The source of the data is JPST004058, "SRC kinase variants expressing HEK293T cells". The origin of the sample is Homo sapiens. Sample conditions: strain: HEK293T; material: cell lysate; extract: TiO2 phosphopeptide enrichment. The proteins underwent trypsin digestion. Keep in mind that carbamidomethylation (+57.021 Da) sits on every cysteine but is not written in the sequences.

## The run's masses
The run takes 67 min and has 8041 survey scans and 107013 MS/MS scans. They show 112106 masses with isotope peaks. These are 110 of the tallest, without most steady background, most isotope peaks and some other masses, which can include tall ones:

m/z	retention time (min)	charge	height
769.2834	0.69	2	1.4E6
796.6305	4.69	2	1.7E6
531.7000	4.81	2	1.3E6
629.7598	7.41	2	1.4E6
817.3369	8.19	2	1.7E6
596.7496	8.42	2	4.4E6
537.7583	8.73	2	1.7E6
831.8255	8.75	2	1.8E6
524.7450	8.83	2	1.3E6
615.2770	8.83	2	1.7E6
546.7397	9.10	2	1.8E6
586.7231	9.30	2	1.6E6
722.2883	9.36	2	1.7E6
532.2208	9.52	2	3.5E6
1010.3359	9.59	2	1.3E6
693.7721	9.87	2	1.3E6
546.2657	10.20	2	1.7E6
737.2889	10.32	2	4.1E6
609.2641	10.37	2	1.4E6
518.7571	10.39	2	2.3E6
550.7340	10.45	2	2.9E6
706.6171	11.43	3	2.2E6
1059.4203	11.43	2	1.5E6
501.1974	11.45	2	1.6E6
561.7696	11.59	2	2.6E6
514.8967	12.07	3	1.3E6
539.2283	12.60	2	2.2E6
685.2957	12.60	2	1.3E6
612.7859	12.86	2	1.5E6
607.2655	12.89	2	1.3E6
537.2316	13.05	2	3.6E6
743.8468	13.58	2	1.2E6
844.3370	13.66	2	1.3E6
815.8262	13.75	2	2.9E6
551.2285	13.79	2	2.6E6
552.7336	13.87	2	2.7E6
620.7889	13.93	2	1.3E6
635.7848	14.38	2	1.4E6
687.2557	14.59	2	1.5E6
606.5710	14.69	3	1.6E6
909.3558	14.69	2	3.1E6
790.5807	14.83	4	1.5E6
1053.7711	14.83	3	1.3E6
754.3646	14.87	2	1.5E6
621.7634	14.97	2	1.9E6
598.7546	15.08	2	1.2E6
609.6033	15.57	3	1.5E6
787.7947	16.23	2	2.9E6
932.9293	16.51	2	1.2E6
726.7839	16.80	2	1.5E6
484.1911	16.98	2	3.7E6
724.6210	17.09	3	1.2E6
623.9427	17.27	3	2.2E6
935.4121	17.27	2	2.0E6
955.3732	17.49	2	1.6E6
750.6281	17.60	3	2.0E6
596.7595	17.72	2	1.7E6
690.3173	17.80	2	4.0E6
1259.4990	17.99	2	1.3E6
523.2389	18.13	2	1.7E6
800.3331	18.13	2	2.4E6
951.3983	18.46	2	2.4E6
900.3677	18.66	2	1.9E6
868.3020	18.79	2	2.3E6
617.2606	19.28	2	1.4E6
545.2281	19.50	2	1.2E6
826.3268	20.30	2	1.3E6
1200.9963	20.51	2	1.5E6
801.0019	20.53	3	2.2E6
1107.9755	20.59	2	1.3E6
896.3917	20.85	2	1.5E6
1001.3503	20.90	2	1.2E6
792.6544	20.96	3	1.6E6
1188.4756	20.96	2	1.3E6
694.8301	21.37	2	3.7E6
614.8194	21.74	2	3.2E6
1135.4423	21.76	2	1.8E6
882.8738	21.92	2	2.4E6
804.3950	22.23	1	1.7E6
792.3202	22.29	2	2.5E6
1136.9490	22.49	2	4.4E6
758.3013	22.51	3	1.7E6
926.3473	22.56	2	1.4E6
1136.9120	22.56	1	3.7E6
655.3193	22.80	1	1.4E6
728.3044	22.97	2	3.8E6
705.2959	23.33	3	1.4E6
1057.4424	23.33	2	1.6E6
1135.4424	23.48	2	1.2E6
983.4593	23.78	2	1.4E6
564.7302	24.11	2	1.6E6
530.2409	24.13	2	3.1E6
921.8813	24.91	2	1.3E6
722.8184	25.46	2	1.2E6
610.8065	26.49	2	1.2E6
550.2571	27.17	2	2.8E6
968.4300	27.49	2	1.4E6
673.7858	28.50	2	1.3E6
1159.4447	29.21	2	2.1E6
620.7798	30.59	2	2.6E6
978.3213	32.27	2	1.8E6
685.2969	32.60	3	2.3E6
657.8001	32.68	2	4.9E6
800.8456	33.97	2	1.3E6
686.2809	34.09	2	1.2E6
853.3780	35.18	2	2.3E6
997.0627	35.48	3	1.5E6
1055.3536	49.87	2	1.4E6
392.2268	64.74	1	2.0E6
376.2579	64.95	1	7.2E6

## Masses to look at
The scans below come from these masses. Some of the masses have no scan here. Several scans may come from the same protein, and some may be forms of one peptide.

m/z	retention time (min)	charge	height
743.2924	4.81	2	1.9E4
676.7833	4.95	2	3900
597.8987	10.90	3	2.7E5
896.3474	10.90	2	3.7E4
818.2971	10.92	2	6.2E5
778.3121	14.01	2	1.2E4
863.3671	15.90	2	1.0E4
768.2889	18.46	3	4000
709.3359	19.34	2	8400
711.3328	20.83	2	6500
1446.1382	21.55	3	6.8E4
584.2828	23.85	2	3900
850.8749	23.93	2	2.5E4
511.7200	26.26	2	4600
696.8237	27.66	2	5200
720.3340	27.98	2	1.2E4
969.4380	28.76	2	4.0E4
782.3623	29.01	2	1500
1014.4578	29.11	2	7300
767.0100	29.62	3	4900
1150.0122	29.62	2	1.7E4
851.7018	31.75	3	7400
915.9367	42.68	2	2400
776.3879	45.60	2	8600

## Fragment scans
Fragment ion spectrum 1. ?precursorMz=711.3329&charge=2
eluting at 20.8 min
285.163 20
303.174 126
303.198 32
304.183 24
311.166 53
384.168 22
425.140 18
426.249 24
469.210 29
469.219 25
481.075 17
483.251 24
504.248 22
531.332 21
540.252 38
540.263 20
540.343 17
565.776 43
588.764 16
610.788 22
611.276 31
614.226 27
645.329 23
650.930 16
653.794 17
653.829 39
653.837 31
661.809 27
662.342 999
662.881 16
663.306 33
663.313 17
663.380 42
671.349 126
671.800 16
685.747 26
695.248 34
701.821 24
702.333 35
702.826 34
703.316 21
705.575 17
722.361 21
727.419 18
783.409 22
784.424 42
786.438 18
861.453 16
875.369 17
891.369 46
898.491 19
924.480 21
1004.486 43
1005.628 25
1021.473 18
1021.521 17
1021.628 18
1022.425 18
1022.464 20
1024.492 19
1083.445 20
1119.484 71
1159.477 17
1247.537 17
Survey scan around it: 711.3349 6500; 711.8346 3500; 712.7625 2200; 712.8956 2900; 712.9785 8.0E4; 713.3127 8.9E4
Peaks accounted for: b2 (285.16), y3 (303.17), b4-H3PO4 (469.22), b5-H3PO4 (540.25), b11^2+ (588.76), parent-H3PO4^2+ (662.34), b6 (695.25), parent-H2O^2+ (702.33), parent-NH3^2+ (702.83), y7 (727.42), y8 (784.42), b8 (891.37), y10-H3PO4 (924.48), b10-H3PO4 (1021.52), y10 (1022.46), b10 (1119.48), b11-NH3 (1159.48), b12 (1247.54)
Best candidate: RQDS(+79.97)AGPVLDGAR
Confidence: very strong, 99%
From: Cingulin-like protein 1 (CGNL1, Q0VF96)

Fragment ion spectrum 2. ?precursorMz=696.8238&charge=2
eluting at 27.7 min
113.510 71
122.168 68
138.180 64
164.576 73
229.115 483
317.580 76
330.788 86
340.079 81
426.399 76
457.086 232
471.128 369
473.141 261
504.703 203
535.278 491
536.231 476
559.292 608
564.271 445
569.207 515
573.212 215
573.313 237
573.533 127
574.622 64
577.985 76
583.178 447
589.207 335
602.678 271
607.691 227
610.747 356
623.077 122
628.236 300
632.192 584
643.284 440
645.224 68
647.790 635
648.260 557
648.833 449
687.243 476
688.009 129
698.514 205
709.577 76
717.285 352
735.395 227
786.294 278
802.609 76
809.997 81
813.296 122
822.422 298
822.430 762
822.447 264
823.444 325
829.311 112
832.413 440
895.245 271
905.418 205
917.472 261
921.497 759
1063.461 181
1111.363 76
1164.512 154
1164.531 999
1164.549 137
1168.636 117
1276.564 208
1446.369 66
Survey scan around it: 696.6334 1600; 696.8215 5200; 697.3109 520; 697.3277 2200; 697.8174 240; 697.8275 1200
Peaks accounted for: b2 (229.12), y5 (535.28), y7 (735.40), y8 (822.43), y9 (921.50), y10 (1164.53), y11-NH3 (1276.56)
Best candidate: VEY(+79.97)VSSLSSSVR
Confidence: strong, 90%
From: Rho GTPase-activating protein 32 (ARHGAP32, A7KAX9)

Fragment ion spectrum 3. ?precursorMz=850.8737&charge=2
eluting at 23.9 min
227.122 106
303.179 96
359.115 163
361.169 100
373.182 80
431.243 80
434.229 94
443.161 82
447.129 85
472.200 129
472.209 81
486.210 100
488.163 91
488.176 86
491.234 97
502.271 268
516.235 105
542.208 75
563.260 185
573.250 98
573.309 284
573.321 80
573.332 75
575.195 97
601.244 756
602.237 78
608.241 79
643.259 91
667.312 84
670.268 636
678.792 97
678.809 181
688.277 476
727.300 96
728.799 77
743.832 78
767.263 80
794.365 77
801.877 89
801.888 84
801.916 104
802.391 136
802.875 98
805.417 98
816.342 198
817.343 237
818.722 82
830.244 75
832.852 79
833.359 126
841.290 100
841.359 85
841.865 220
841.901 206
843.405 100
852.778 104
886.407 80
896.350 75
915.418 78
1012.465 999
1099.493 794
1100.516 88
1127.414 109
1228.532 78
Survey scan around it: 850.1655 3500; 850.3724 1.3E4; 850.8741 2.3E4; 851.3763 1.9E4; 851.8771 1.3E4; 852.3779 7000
Peaks accounted for: y2 (303.18), y3 (431.24), b4 (472.20), int. DDQE (488.16), y4 (502.27), a5 (573.25), y5 (573.31), b5 (601.24), b6-H2O (670.27), y11^2+ (678.81), b6 (688.28), y12-H2O^2+ (727.30), y6 (816.34), y6 iso1 (817.34), parent-H2O^2+ (841.36), parent-NH3^2+ (841.87), y7 (915.42), y8 (1012.47), y9 (1099.49), b9 (1127.41), y10 (1228.53)
Best candidate: LDDQESPVY(+79.97)AAQQR with an M+1 precursor
Confidence: strong, 90%
From: Paired amphipathic helix protein Sin3a (SIN3A, Q96ST3)

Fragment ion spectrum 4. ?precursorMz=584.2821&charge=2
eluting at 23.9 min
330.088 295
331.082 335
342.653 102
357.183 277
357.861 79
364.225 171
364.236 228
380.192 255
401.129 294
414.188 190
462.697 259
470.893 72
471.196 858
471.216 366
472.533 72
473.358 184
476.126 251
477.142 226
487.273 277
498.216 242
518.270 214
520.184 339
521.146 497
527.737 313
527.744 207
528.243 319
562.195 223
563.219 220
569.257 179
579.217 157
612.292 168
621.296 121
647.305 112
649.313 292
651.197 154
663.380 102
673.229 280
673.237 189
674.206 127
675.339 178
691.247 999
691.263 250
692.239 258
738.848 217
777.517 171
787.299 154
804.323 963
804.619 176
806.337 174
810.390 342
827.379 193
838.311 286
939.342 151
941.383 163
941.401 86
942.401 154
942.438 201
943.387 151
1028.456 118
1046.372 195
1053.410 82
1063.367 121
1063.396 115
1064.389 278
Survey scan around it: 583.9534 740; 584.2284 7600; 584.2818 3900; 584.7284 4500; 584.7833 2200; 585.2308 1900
Peaks accounted for: b3 (364.24), int. HLE (380.19), y7^2+ (471.20), y8^2+ (527.74), y8^2+ iso1 (528.24), y4 (562.20), b6 (663.38), y5-H2O (673.24), y5 (691.25), y6-NH3 (787.30), y6 (804.32), y7 (941.38)
Best candidate: IIHLEGSY(+79.97)R
Confidence: very strong, 99%
From: Cingulin-like protein 1 (CGNL1, Q0VF96)

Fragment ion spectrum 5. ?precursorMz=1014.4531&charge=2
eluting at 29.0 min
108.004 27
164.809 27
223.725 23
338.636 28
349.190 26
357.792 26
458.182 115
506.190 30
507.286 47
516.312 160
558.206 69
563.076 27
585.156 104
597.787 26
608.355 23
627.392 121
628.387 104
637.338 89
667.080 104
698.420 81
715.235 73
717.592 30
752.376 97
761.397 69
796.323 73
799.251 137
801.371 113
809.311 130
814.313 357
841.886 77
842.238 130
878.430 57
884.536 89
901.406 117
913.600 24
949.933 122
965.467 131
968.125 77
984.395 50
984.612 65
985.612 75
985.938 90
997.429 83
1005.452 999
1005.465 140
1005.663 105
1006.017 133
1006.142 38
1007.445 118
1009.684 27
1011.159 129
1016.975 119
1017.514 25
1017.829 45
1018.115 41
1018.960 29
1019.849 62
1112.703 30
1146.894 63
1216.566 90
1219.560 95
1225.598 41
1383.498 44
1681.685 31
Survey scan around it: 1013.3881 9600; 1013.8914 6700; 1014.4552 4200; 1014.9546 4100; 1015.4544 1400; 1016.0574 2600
Peaks accounted for: b5 (558.21), int. PDY(+79.97)E (585.16), y5 (627.39), y6 (698.42), int. PDY(+79.97)EDV (799.25), y14^2+ (841.89), y8 (884.54), y16^2+ (949.93), parent-H3PO4^2+ (965.47), parent-H2O^2+ (1005.45), b12-H2O (1383.50)
Best candidate: ETDPDY(+79.97)EDVSVALPNKR
Confidence: strong, 90%
From: YEATS domain-containing protein 2 (YEATS2, Q9ULM3)

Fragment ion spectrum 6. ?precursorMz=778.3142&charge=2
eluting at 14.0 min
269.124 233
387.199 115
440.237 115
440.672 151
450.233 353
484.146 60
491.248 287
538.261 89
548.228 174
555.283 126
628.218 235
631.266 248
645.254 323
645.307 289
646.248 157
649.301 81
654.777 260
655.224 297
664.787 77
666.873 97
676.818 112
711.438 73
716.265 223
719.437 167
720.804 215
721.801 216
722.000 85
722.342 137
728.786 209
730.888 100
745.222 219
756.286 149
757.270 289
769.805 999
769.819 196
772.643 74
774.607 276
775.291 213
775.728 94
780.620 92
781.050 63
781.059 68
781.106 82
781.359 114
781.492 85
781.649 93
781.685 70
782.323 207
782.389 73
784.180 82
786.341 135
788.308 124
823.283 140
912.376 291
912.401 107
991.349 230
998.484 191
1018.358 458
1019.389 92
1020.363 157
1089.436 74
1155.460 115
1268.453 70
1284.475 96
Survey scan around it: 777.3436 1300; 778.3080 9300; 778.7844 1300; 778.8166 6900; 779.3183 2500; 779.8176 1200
Peaks accounted for: y4 (538.26), b5-NH3 (628.22), b5 (645.25), y11^2+ (720.80), b6-H2O (756.29), b6-NH3 (757.27), parent-NH3^2+ (769.81), y6 (782.32), b8 (1018.36), y9 (1155.46), y10 (1284.48)
Best candidate: DREEDEEDAYER
Confidence: very strong, 99%
From: RNA-binding protein 25 (RBM25, P49756)

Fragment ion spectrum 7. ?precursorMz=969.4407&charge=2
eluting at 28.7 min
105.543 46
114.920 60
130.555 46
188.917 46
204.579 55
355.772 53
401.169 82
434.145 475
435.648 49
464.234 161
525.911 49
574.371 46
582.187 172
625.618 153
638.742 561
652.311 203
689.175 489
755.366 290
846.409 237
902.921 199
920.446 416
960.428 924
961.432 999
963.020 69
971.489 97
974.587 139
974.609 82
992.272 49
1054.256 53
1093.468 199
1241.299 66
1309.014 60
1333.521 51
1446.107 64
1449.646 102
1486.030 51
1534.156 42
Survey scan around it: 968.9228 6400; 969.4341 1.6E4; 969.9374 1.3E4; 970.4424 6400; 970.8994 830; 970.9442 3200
Peaks accounted for: nothing assigned
Best candidate: no reliable match

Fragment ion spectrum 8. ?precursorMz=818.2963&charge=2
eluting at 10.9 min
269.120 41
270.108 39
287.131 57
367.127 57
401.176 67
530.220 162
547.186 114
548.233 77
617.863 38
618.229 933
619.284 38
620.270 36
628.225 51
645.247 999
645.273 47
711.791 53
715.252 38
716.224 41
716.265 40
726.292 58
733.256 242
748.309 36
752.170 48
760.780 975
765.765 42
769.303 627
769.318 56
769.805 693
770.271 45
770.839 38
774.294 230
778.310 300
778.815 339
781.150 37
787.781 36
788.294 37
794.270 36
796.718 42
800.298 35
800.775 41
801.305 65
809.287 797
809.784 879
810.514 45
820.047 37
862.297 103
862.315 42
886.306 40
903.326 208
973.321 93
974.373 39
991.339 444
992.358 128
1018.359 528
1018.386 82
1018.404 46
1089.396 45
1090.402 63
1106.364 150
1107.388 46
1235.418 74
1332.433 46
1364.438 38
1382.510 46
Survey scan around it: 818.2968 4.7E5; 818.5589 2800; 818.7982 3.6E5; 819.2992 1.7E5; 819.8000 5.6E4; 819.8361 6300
Against scan 6, this peptide measures about 79.96 Da heavier. Recurring here: scan 6's b5 and b8. Shifted by that mass, divided by the ion's charge: scan 6's y4 to 618.23, y6 to 862.30, y9 to 1235.42, y10 to 1364.44, y11^2+ to 760.78.
Peaks accounted for: y2-NH3 (287.13), b3 (401.18), b4 (530.22), y3 (547.19), y4 (618.23), b5-NH3 (628.23), b5 (645.25), y5-H2O (715.25), y5-NH3 (716.22), y5 (733.26), y11^2+ (760.78), parent-H3PO4^2+ (769.30), parent-H3PO4^2+ iso1 (769.81), b6 (774.29), parent-H2O^2+ (809.29), parent-NH3^2+ (809.78), y6 (862.30), b7-NH3 (886.31), b7 (903.33), y7-H2O (973.32), y7 (991.34), b8 (1018.36), b9 (1089.40), y8 (1106.36), y9 (1235.42), b10 (1332.43), y10 (1364.44)
Best candidate: DREEDEEDAY(+79.97)ER
Confidence: very strong, 99%
From: RNA-binding protein 25 (RBM25, P49756)

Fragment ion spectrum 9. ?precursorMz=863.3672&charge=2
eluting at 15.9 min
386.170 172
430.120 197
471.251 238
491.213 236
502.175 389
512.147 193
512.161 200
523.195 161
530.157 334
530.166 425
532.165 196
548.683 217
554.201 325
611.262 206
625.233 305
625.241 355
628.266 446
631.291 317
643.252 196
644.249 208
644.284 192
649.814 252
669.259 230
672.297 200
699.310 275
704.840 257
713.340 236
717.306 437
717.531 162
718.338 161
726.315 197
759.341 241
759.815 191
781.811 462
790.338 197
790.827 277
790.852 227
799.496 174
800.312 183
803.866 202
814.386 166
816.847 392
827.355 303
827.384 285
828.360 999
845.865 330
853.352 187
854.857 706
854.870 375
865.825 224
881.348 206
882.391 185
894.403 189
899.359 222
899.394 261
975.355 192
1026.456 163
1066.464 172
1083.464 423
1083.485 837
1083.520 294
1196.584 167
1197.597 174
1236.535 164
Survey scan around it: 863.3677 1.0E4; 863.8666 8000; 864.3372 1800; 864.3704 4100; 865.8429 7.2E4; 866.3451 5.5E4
Peaks accounted for: y3-H2O (386.17), y4 (491.21), a4 (502.18), b4-H2O (512.16), b4 (530.17), b5-H2O (625.24), y5 (628.27), b5 (643.25), y6 (699.31), y13^2+ (713.34), b13-NH3^2+ (717.31), b14-NH3^2+ (781.81), b14^2+ (790.34), parent-H3PO4^2+ (814.39), y7 (827.36), parent-NH3^2+ (854.86), b8-H2O (881.35), b8 (899.36), y9 (1026.46), y10-NH3 (1066.46), y10 (1083.49), y11 (1196.58), y11 iso1 (1197.60)
Best candidate: Y(+79.97)GQTLGQAQAHSQEQ
Confidence: weak, 50%
Alternatives: YGQT(+79.97)LGQAQAHSQEQ (weak, 45%)
Positional isomers that this scan does not fully resolve.
From: Far upstream element-binding protein 3 (FUBP3, Q96I24)

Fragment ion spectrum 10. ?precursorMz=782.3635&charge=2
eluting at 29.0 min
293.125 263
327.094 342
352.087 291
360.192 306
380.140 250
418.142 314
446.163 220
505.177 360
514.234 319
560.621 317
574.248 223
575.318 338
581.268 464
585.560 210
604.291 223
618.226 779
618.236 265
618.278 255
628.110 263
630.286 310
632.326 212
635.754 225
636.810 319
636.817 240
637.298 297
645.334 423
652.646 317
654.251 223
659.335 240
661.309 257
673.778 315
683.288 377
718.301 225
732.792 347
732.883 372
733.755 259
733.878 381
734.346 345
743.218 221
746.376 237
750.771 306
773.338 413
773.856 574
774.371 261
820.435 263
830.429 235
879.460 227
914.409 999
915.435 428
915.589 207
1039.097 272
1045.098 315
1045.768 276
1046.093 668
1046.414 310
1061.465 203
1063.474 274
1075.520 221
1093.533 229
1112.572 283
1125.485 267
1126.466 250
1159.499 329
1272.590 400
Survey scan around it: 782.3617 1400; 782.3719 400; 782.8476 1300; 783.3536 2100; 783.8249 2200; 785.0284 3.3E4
Peaks accounted for: y2 (418.14), y9-H2O^2+ (514.23), b5 (632.33), y11^2+ (636.81), parent-H2O^2+ (773.34), parent-NH3^2+ (773.86), b10 (1075.52), y10 (1159.50), y11 (1272.59)
Best candidate: YQINIDGTVAAY(+79.97)R
Confidence: strong, 90%
From: Protein O-glucosyltransferase 2 (POGLUT2, Q6UW63)

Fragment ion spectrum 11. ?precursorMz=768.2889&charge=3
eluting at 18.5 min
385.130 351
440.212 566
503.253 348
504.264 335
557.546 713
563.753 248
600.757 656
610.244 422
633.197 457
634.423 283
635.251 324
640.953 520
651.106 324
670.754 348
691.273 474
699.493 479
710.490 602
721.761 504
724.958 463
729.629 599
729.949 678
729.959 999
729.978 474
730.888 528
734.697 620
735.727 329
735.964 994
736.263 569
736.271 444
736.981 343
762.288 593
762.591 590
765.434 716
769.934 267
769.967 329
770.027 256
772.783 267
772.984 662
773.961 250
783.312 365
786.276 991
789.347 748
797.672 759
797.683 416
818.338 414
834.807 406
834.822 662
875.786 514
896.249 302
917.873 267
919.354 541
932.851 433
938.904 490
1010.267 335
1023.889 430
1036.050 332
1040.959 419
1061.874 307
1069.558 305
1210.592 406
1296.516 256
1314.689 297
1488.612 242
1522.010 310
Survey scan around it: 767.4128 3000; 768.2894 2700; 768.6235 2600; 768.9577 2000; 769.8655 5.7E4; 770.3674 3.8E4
Peaks accounted for: y5-H3PO4 (440.21), y6 (635.25), b13^2+ (721.76), y20^3+ (729.95), parent-H2O^3+ (762.29), b14^2+ (786.28), b15^2+ (834.81)
Best candidate: DHMNASAQGHS(+79.97)PEEPPPPS(+79.97)SA
Confidence: very weak, 20%
Alternatives: DHMNASAQGHS(+79.97)PEEPPPPSS(+79.97)A (very weak, 15%); DHMNAS(+79.97)AQGHSPEEPPPPS(+79.97)SA (very weak, 10%); DHMNAS(+79.97)AQGHSPEEPPPPSS(+79.97)A (very weak, 10%)
Positional isomers that this scan does not fully resolve.
From: BLOC-1-related complex subunit 8 (BORCS8, Q96FH0), if the peptide is right

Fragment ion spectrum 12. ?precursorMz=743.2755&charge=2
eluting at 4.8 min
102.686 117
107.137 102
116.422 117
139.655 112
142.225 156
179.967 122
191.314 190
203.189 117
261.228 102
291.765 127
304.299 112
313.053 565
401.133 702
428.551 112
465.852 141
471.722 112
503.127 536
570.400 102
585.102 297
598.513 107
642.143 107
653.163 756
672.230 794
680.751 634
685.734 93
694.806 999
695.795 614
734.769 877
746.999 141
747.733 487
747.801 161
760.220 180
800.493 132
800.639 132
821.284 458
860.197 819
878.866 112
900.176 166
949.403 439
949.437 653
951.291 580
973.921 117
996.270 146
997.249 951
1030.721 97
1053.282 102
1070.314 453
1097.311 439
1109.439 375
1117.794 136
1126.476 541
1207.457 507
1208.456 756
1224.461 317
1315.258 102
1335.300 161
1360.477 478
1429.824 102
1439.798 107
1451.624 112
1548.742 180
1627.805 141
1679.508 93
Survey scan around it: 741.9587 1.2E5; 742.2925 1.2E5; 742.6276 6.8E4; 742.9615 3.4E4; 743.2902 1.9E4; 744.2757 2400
Peaks accounted for: parent-NH3^2+ (734.77), y7 (949.40), b8 (1097.31), y8 (1109.44), y9-NH3 (1207.46), y9-NH3 iso1 (1208.46), y9 (1224.46)
Best candidate: CTDCDY(+79.97)TTNKK
Confidence: strong, 90%
From: Zinc finger Y-chromosomal protein (ZFY, P08048) (or a close relative)

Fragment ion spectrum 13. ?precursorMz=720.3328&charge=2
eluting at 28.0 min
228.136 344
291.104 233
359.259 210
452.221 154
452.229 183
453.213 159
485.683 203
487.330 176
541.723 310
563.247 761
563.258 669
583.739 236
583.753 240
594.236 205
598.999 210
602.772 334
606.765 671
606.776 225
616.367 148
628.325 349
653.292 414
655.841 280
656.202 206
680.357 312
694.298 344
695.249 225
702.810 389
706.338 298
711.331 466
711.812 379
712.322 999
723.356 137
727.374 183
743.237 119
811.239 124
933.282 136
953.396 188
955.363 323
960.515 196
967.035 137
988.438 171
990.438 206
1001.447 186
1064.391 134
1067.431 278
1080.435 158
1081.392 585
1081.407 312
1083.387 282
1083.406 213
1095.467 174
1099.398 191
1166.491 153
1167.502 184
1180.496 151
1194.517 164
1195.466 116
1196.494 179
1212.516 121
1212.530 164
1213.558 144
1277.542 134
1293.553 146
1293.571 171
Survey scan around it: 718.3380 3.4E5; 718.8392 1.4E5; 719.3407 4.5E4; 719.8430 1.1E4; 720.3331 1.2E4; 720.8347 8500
Peaks accounted for: b2 (228.14), y3 (359.26), b4 (452.23), y4 (487.33), y8^2+ (563.26), y9^2+ (606.77), y5 (616.37), b5 (695.25), parent-H2O^2+ (711.33), parent-NH3^2+ (711.81), y7 (988.44), b8-NH3 (1064.39), b8 (1081.39), y9-H2O (1194.52), y9 (1212.53), b10 (1293.55)
Best candidate: NISHY(+79.97)EEQLVK
Confidence: very strong, 99%
From: cAMP-dependent protein kinase type II-alpha regulatory subunit (PRKAR2A, P13861)

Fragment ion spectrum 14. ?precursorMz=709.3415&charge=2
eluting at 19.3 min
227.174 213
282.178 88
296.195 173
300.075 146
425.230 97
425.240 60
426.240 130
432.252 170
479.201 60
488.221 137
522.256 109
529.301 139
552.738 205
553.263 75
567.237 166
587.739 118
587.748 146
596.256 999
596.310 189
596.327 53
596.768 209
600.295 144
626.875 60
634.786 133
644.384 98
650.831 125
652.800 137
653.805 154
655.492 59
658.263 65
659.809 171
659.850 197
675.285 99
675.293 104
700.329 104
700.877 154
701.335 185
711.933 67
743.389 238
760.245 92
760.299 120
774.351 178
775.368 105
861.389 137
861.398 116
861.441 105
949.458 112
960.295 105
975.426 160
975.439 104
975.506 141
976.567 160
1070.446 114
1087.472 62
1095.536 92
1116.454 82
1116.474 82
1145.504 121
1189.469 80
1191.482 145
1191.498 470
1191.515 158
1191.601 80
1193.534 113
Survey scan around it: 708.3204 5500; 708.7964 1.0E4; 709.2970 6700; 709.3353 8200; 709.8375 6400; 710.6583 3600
Peaks accounted for: b2 (227.17), b3-H2O (296.20), b4-H2O (425.24), y3 (432.25), y7^2+ (488.22), y8^2+ (552.74), y9-NH3^2+ (587.74), y9^2+ (596.26), y10^2+ (652.80), y4-NH3 (658.26), y4 (675.29), parent-H2O^2+ (700.33), b7 (743.39), y5 (774.35), y6 (861.39), y7 (975.43), y9 (1191.50)
Best candidate: LISENSVY(+79.97)EKR
Confidence: very strong, 99%
From: Chromatin assembly factor 1 subunit A (CHAF1A, Q13111)

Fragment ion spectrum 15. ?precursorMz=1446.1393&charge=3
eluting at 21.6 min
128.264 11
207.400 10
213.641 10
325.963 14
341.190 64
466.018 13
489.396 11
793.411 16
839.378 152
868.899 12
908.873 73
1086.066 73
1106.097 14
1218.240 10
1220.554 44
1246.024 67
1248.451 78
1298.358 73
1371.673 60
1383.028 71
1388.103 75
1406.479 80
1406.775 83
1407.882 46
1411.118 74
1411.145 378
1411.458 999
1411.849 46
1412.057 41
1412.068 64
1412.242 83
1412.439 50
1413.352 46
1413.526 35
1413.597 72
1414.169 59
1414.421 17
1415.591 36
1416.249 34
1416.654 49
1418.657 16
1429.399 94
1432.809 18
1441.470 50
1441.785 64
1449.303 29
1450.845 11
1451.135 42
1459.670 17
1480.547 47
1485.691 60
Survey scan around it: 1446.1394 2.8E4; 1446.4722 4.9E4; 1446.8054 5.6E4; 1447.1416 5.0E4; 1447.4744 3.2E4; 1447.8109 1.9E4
Peaks accounted for: nothing assigned
Best candidate: no reliable match

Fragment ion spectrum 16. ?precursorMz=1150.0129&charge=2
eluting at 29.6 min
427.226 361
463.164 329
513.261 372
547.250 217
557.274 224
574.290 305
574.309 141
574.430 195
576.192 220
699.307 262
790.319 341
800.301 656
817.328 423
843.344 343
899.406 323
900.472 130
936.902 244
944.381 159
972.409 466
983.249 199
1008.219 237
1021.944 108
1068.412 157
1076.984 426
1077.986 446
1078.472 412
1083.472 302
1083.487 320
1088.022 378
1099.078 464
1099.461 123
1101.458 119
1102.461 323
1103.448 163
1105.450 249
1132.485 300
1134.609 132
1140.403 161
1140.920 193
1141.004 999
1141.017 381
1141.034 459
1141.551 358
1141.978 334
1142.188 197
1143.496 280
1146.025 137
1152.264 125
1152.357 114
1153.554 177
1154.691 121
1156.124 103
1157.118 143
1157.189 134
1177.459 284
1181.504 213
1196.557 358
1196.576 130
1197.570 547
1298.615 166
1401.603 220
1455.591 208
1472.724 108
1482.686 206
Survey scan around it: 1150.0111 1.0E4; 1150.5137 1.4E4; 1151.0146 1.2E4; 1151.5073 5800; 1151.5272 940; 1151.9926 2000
Peaks accounted for: b4 (427.23), b5-NH3 (557.27), b5 (574.29), y6 (699.31), b6-NH3 (800.30), b6 (817.33), y16^2+ (936.90), y17^2+ (972.41), y18^2+ (1021.94), b19^2+ (1076.98), y10 (1083.49), b9 (1103.45), parent-H2O^2+ (1141.00), y11 (1196.56), b12 (1401.60), y14 (1482.69)
Best candidate: QQVAFY(+79.97)GQTLGQAQAHSQEQ
Confidence: very strong, 99%
From: Far upstream element-binding protein 3 (FUBP3, Q96I24)

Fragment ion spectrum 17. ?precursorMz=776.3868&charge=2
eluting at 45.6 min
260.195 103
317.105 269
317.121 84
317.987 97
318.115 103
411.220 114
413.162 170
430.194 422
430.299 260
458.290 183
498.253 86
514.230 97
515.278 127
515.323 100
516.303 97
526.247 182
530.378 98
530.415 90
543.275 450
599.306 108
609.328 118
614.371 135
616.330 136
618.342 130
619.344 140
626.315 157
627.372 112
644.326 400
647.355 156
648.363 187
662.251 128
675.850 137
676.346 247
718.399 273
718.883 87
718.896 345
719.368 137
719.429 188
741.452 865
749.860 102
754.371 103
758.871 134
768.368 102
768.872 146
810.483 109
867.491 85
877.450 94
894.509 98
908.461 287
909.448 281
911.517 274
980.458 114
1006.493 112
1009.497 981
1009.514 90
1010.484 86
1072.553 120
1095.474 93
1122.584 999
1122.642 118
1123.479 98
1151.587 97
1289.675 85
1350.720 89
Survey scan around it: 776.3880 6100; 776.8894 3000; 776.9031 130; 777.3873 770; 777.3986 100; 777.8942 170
Peaks accounted for: y2 (260.20), b4 (430.19), y4 (430.30), b5-NH3 (526.25), b5 (543.28), y11-H2O^2+ (609.33), a6 (616.33), y11^2+ (618.34), b6-H2O (626.32), y6-NH3 (627.37), b6 (644.33), y12^2+ (675.85), y13^2+ (719.37), y7 (741.45), y8-H3PO4 (810.48), y9-H3PO4 (911.52), y9 (1009.50), y10 (1122.58)
Best candidate: NSDLLTS(+79.97)PDVGLLK
Confidence: very strong, 99%
From: Transcription factor Jun (JUN, P05412)

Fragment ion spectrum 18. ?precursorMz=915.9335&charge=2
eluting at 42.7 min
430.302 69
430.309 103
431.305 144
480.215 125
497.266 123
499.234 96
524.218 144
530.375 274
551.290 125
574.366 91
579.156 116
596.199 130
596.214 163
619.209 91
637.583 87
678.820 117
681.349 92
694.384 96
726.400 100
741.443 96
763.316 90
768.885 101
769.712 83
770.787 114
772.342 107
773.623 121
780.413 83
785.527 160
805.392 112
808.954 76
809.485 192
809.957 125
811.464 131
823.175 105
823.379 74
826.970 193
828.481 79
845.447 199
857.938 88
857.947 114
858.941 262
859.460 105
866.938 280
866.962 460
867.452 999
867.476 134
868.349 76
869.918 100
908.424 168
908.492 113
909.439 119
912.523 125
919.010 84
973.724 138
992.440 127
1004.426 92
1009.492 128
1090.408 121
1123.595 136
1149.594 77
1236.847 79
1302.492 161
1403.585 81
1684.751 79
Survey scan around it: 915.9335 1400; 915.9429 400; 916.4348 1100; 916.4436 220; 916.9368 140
Against scan 17, this peptide measures about 279.09 Da heavier. The peaks in common include scan 17's y4, y7 and y9.
Peaks accounted for: y4 (430.30), b5 (596.21), y7 (741.44), y8-NH3 (811.46), y8 (828.48), parent-H3PO4^2+ (866.94), b9-H3PO4 (992.44), y9 (1009.49), b9 (1090.41), b11 (1302.49), b15 (1684.75)
Best candidate: AKNS(+79.97)DLLT(+79.97)SPDVGLLK
Confidence: moderate, 70%
Alternatives: AKNS(+79.97)DLLTS(+79.97)PDVGLLK (very weak, 15%)
Positional isomers that this scan does not fully resolve.
From: Transcription factor Jun (JUN, P05412)

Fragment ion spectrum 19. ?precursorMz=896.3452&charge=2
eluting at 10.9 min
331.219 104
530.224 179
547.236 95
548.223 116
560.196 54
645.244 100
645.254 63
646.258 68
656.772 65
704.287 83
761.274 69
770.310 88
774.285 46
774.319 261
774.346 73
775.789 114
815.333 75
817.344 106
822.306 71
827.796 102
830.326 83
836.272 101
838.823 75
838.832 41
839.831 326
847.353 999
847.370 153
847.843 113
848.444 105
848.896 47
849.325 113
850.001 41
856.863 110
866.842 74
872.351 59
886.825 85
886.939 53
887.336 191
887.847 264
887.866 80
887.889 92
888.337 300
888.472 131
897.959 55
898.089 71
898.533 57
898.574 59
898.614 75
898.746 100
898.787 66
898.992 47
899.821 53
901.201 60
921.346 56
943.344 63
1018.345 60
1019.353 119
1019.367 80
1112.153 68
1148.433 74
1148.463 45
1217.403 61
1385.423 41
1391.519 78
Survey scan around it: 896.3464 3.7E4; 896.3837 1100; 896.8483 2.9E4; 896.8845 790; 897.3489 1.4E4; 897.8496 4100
Compared with scan 8, this peptide measures about 156.10 Da heavier. Shared peaks include that scan's b4, b5, b6 and b8. Moved by the same mass, divided by the ion's charge: scan 8's y4 to 774.32 (y5 here), y9 to 1391.52 (y10 here), y11^2+ to 838.83 (y12^2+ here).
Peaks accounted for: y2 (331.22), b4 (530.22), b5 (645.24), b6 (774.29), y5 (774.32), y12-NH3^2+ (830.33), y12^2+ (838.83), parent-H3PO4^2+ (847.35), parent-H2O^2+ (887.34), parent-NH3^2+ (887.85), b8 (1018.35), y10 (1391.52)
Best candidate: DREEDEEDAY(+79.97)ERR
Confidence: very strong, 99%
From: RNA-binding protein 25 (RBM25, P49756)

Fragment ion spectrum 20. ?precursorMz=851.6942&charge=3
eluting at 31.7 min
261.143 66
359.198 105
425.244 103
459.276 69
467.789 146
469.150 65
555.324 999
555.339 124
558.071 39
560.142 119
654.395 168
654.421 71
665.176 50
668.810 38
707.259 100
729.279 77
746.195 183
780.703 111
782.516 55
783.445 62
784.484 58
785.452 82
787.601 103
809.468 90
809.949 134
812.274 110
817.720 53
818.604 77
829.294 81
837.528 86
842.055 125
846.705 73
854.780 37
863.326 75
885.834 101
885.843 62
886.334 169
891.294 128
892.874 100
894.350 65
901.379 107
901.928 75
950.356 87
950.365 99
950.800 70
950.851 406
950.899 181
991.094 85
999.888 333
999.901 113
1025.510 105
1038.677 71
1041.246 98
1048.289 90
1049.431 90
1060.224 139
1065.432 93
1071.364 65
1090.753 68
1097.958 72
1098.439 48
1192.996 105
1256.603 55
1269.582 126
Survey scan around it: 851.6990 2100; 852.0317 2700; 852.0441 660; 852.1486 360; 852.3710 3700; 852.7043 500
Peaks accounted for: y3 (359.20), y5 (555.32), y6 (654.40), b13^2+ (707.26), y7 (783.45), b15^2+ (829.29), b16^2+ (885.83), b16^2+ iso1 (886.33), b17-H3PO4^2+ (901.38), b17^2+ (950.36), b18-H3PO4^2+ (950.90), b18^2+ (999.89), b20^2+ (1097.96)
Best candidate: VADAKGDS(+79.97)ESEEDEDLEVPVPSR
Confidence: weak, 45%
Alternatives: VADAKGDSES(+79.97)EEDEDLEVPVPSR (weak, 45%)
Positional isomers that this scan does not fully resolve.
From: cAMP-dependent protein kinase type II-alpha regulatory subunit (PRKAR2A, P13861)

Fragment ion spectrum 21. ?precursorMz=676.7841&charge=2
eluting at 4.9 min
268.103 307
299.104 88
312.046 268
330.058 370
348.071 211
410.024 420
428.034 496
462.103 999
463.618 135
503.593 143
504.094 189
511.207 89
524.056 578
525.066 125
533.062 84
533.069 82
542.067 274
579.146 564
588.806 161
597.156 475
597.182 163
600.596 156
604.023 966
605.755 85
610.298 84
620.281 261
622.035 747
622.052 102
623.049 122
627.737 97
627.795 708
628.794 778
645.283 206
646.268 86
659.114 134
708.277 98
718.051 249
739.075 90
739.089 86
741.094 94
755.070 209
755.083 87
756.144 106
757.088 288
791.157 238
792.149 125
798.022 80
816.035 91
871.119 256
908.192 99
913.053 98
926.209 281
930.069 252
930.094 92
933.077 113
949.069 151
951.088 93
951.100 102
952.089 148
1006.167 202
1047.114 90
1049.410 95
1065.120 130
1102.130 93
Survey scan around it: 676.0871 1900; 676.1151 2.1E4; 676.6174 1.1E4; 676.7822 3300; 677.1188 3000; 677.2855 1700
Peaks accounted for: y8-H2O^2+ (511.21), b6-H3PO4 (610.30), parent-H3PO4^2+ (627.80), y5 (645.28), b6 (708.28), b9 (1049.41)
Best candidate: AQNGRT(+79.97)PEDER
Confidence: weak, 60%
From: Cyclic AMP-dependent transcription factor ATF-3 (ATF3, P18847), if the peptide is right

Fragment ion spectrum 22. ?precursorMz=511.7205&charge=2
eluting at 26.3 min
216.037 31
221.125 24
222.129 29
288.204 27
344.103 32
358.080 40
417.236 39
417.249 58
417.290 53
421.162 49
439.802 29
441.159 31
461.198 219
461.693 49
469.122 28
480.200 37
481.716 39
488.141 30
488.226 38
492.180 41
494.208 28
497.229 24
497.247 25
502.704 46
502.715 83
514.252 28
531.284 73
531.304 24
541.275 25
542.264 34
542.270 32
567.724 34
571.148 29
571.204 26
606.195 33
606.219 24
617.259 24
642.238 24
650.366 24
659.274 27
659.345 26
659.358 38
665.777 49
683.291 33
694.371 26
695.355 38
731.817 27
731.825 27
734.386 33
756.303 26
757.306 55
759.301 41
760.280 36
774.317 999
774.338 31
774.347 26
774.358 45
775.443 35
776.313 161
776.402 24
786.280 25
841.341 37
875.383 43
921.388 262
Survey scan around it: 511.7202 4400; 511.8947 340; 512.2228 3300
Peaks accounted for: nothing assigned
Best candidate: unassigned

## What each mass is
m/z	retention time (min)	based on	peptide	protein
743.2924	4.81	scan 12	CTDCDY(+79.97)TTNKK	ZFY (or a close relative)
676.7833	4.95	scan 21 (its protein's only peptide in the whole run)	AQNGRT(+79.97)PEDER (uncertain)	ATF3, if the peptide is right (rests on one peptide)
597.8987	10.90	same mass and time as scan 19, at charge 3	DREEDEEDAY(+79.97)ERR	RBM25
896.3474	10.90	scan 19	DREEDEEDAY(+79.97)ERR	RBM25
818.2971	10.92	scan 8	DREEDEEDAY(+79.97)ER	RBM25
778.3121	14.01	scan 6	DREEDEEDAYER	RBM25
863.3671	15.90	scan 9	Y(+79.97)GQTLGQAQAHSQEQ (site uncertain)	FUBP3
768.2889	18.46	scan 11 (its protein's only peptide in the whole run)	DHMNASAQGHS(+79.97)PEEPPPPS(+79.97)SA (only a guess)	BORCS8, if the peptide is right (rests on one peptide)
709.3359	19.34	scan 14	LISENSVY(+79.97)EKR	CHAF1A
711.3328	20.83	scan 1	RQDS(+79.97)AGPVLDGAR	CGNL1
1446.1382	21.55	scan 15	unlabelled	-
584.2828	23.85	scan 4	IIHLEGSY(+79.97)R	CGNL1
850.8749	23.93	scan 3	LDDQESPVY(+79.97)AAQQR with an M+1 precursor	SIN3A
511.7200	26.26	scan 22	unlabelled	-
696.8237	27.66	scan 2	VEY(+79.97)VSSLSSSVR	ARHGAP32
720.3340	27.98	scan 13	NISHY(+79.97)EEQLVK	PRKAR2A
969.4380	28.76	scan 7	unlabelled	-
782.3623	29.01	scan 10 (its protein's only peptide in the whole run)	YQINIDGTVAAY(+79.97)R	POGLUT2 (rests on one peptide)
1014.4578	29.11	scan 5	ETDPDY(+79.97)EDVSVALPNKR	YEATS2
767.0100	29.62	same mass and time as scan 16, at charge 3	QQVAFY(+79.97)GQTLGQAQAHSQEQ	FUBP3
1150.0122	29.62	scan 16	QQVAFY(+79.97)GQTLGQAQAHSQEQ	FUBP3
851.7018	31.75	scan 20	VADAKGDS(+79.97)ESEEDEDLEVPVPSR (site uncertain)	PRKAR2A
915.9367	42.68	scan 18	AKNS(+79.97)DLLT(+79.97)SPDVGLLK (site uncertain)	JUN
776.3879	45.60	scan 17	NSDLLTS(+79.97)PDVGLLK	JUN

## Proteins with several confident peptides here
- Scans 1 and 4: 2 peptides of Cingulin-like protein 1 (CGNL1, Q0VF96). These scans cover residues 280-292 and 1133-1141 of its 1302 residues.
- Scans 6, 8 and 19: 2 peptides of RNA-binding protein 25 (RBM25, P49756). These scans cover residues 432-444 of its 843 residues.
- Scans 9 and 16: 2 peptides of Far upstream element-binding protein 3 (FUBP3, Q96I24). These scans cover residues 553-572 of its 572 residues.
- Scans 13 and 20: 2 peptides of cAMP-dependent protein kinase type II-alpha regulatory subunit (PRKAR2A, P13861). These scans cover residues 71-93 and 381-391 of its 404 residues.
- Scans 17 and 18: 2 peptides of Transcription factor Jun (JUN, P05412). These scans cover residues 55-70 of its 331 residues.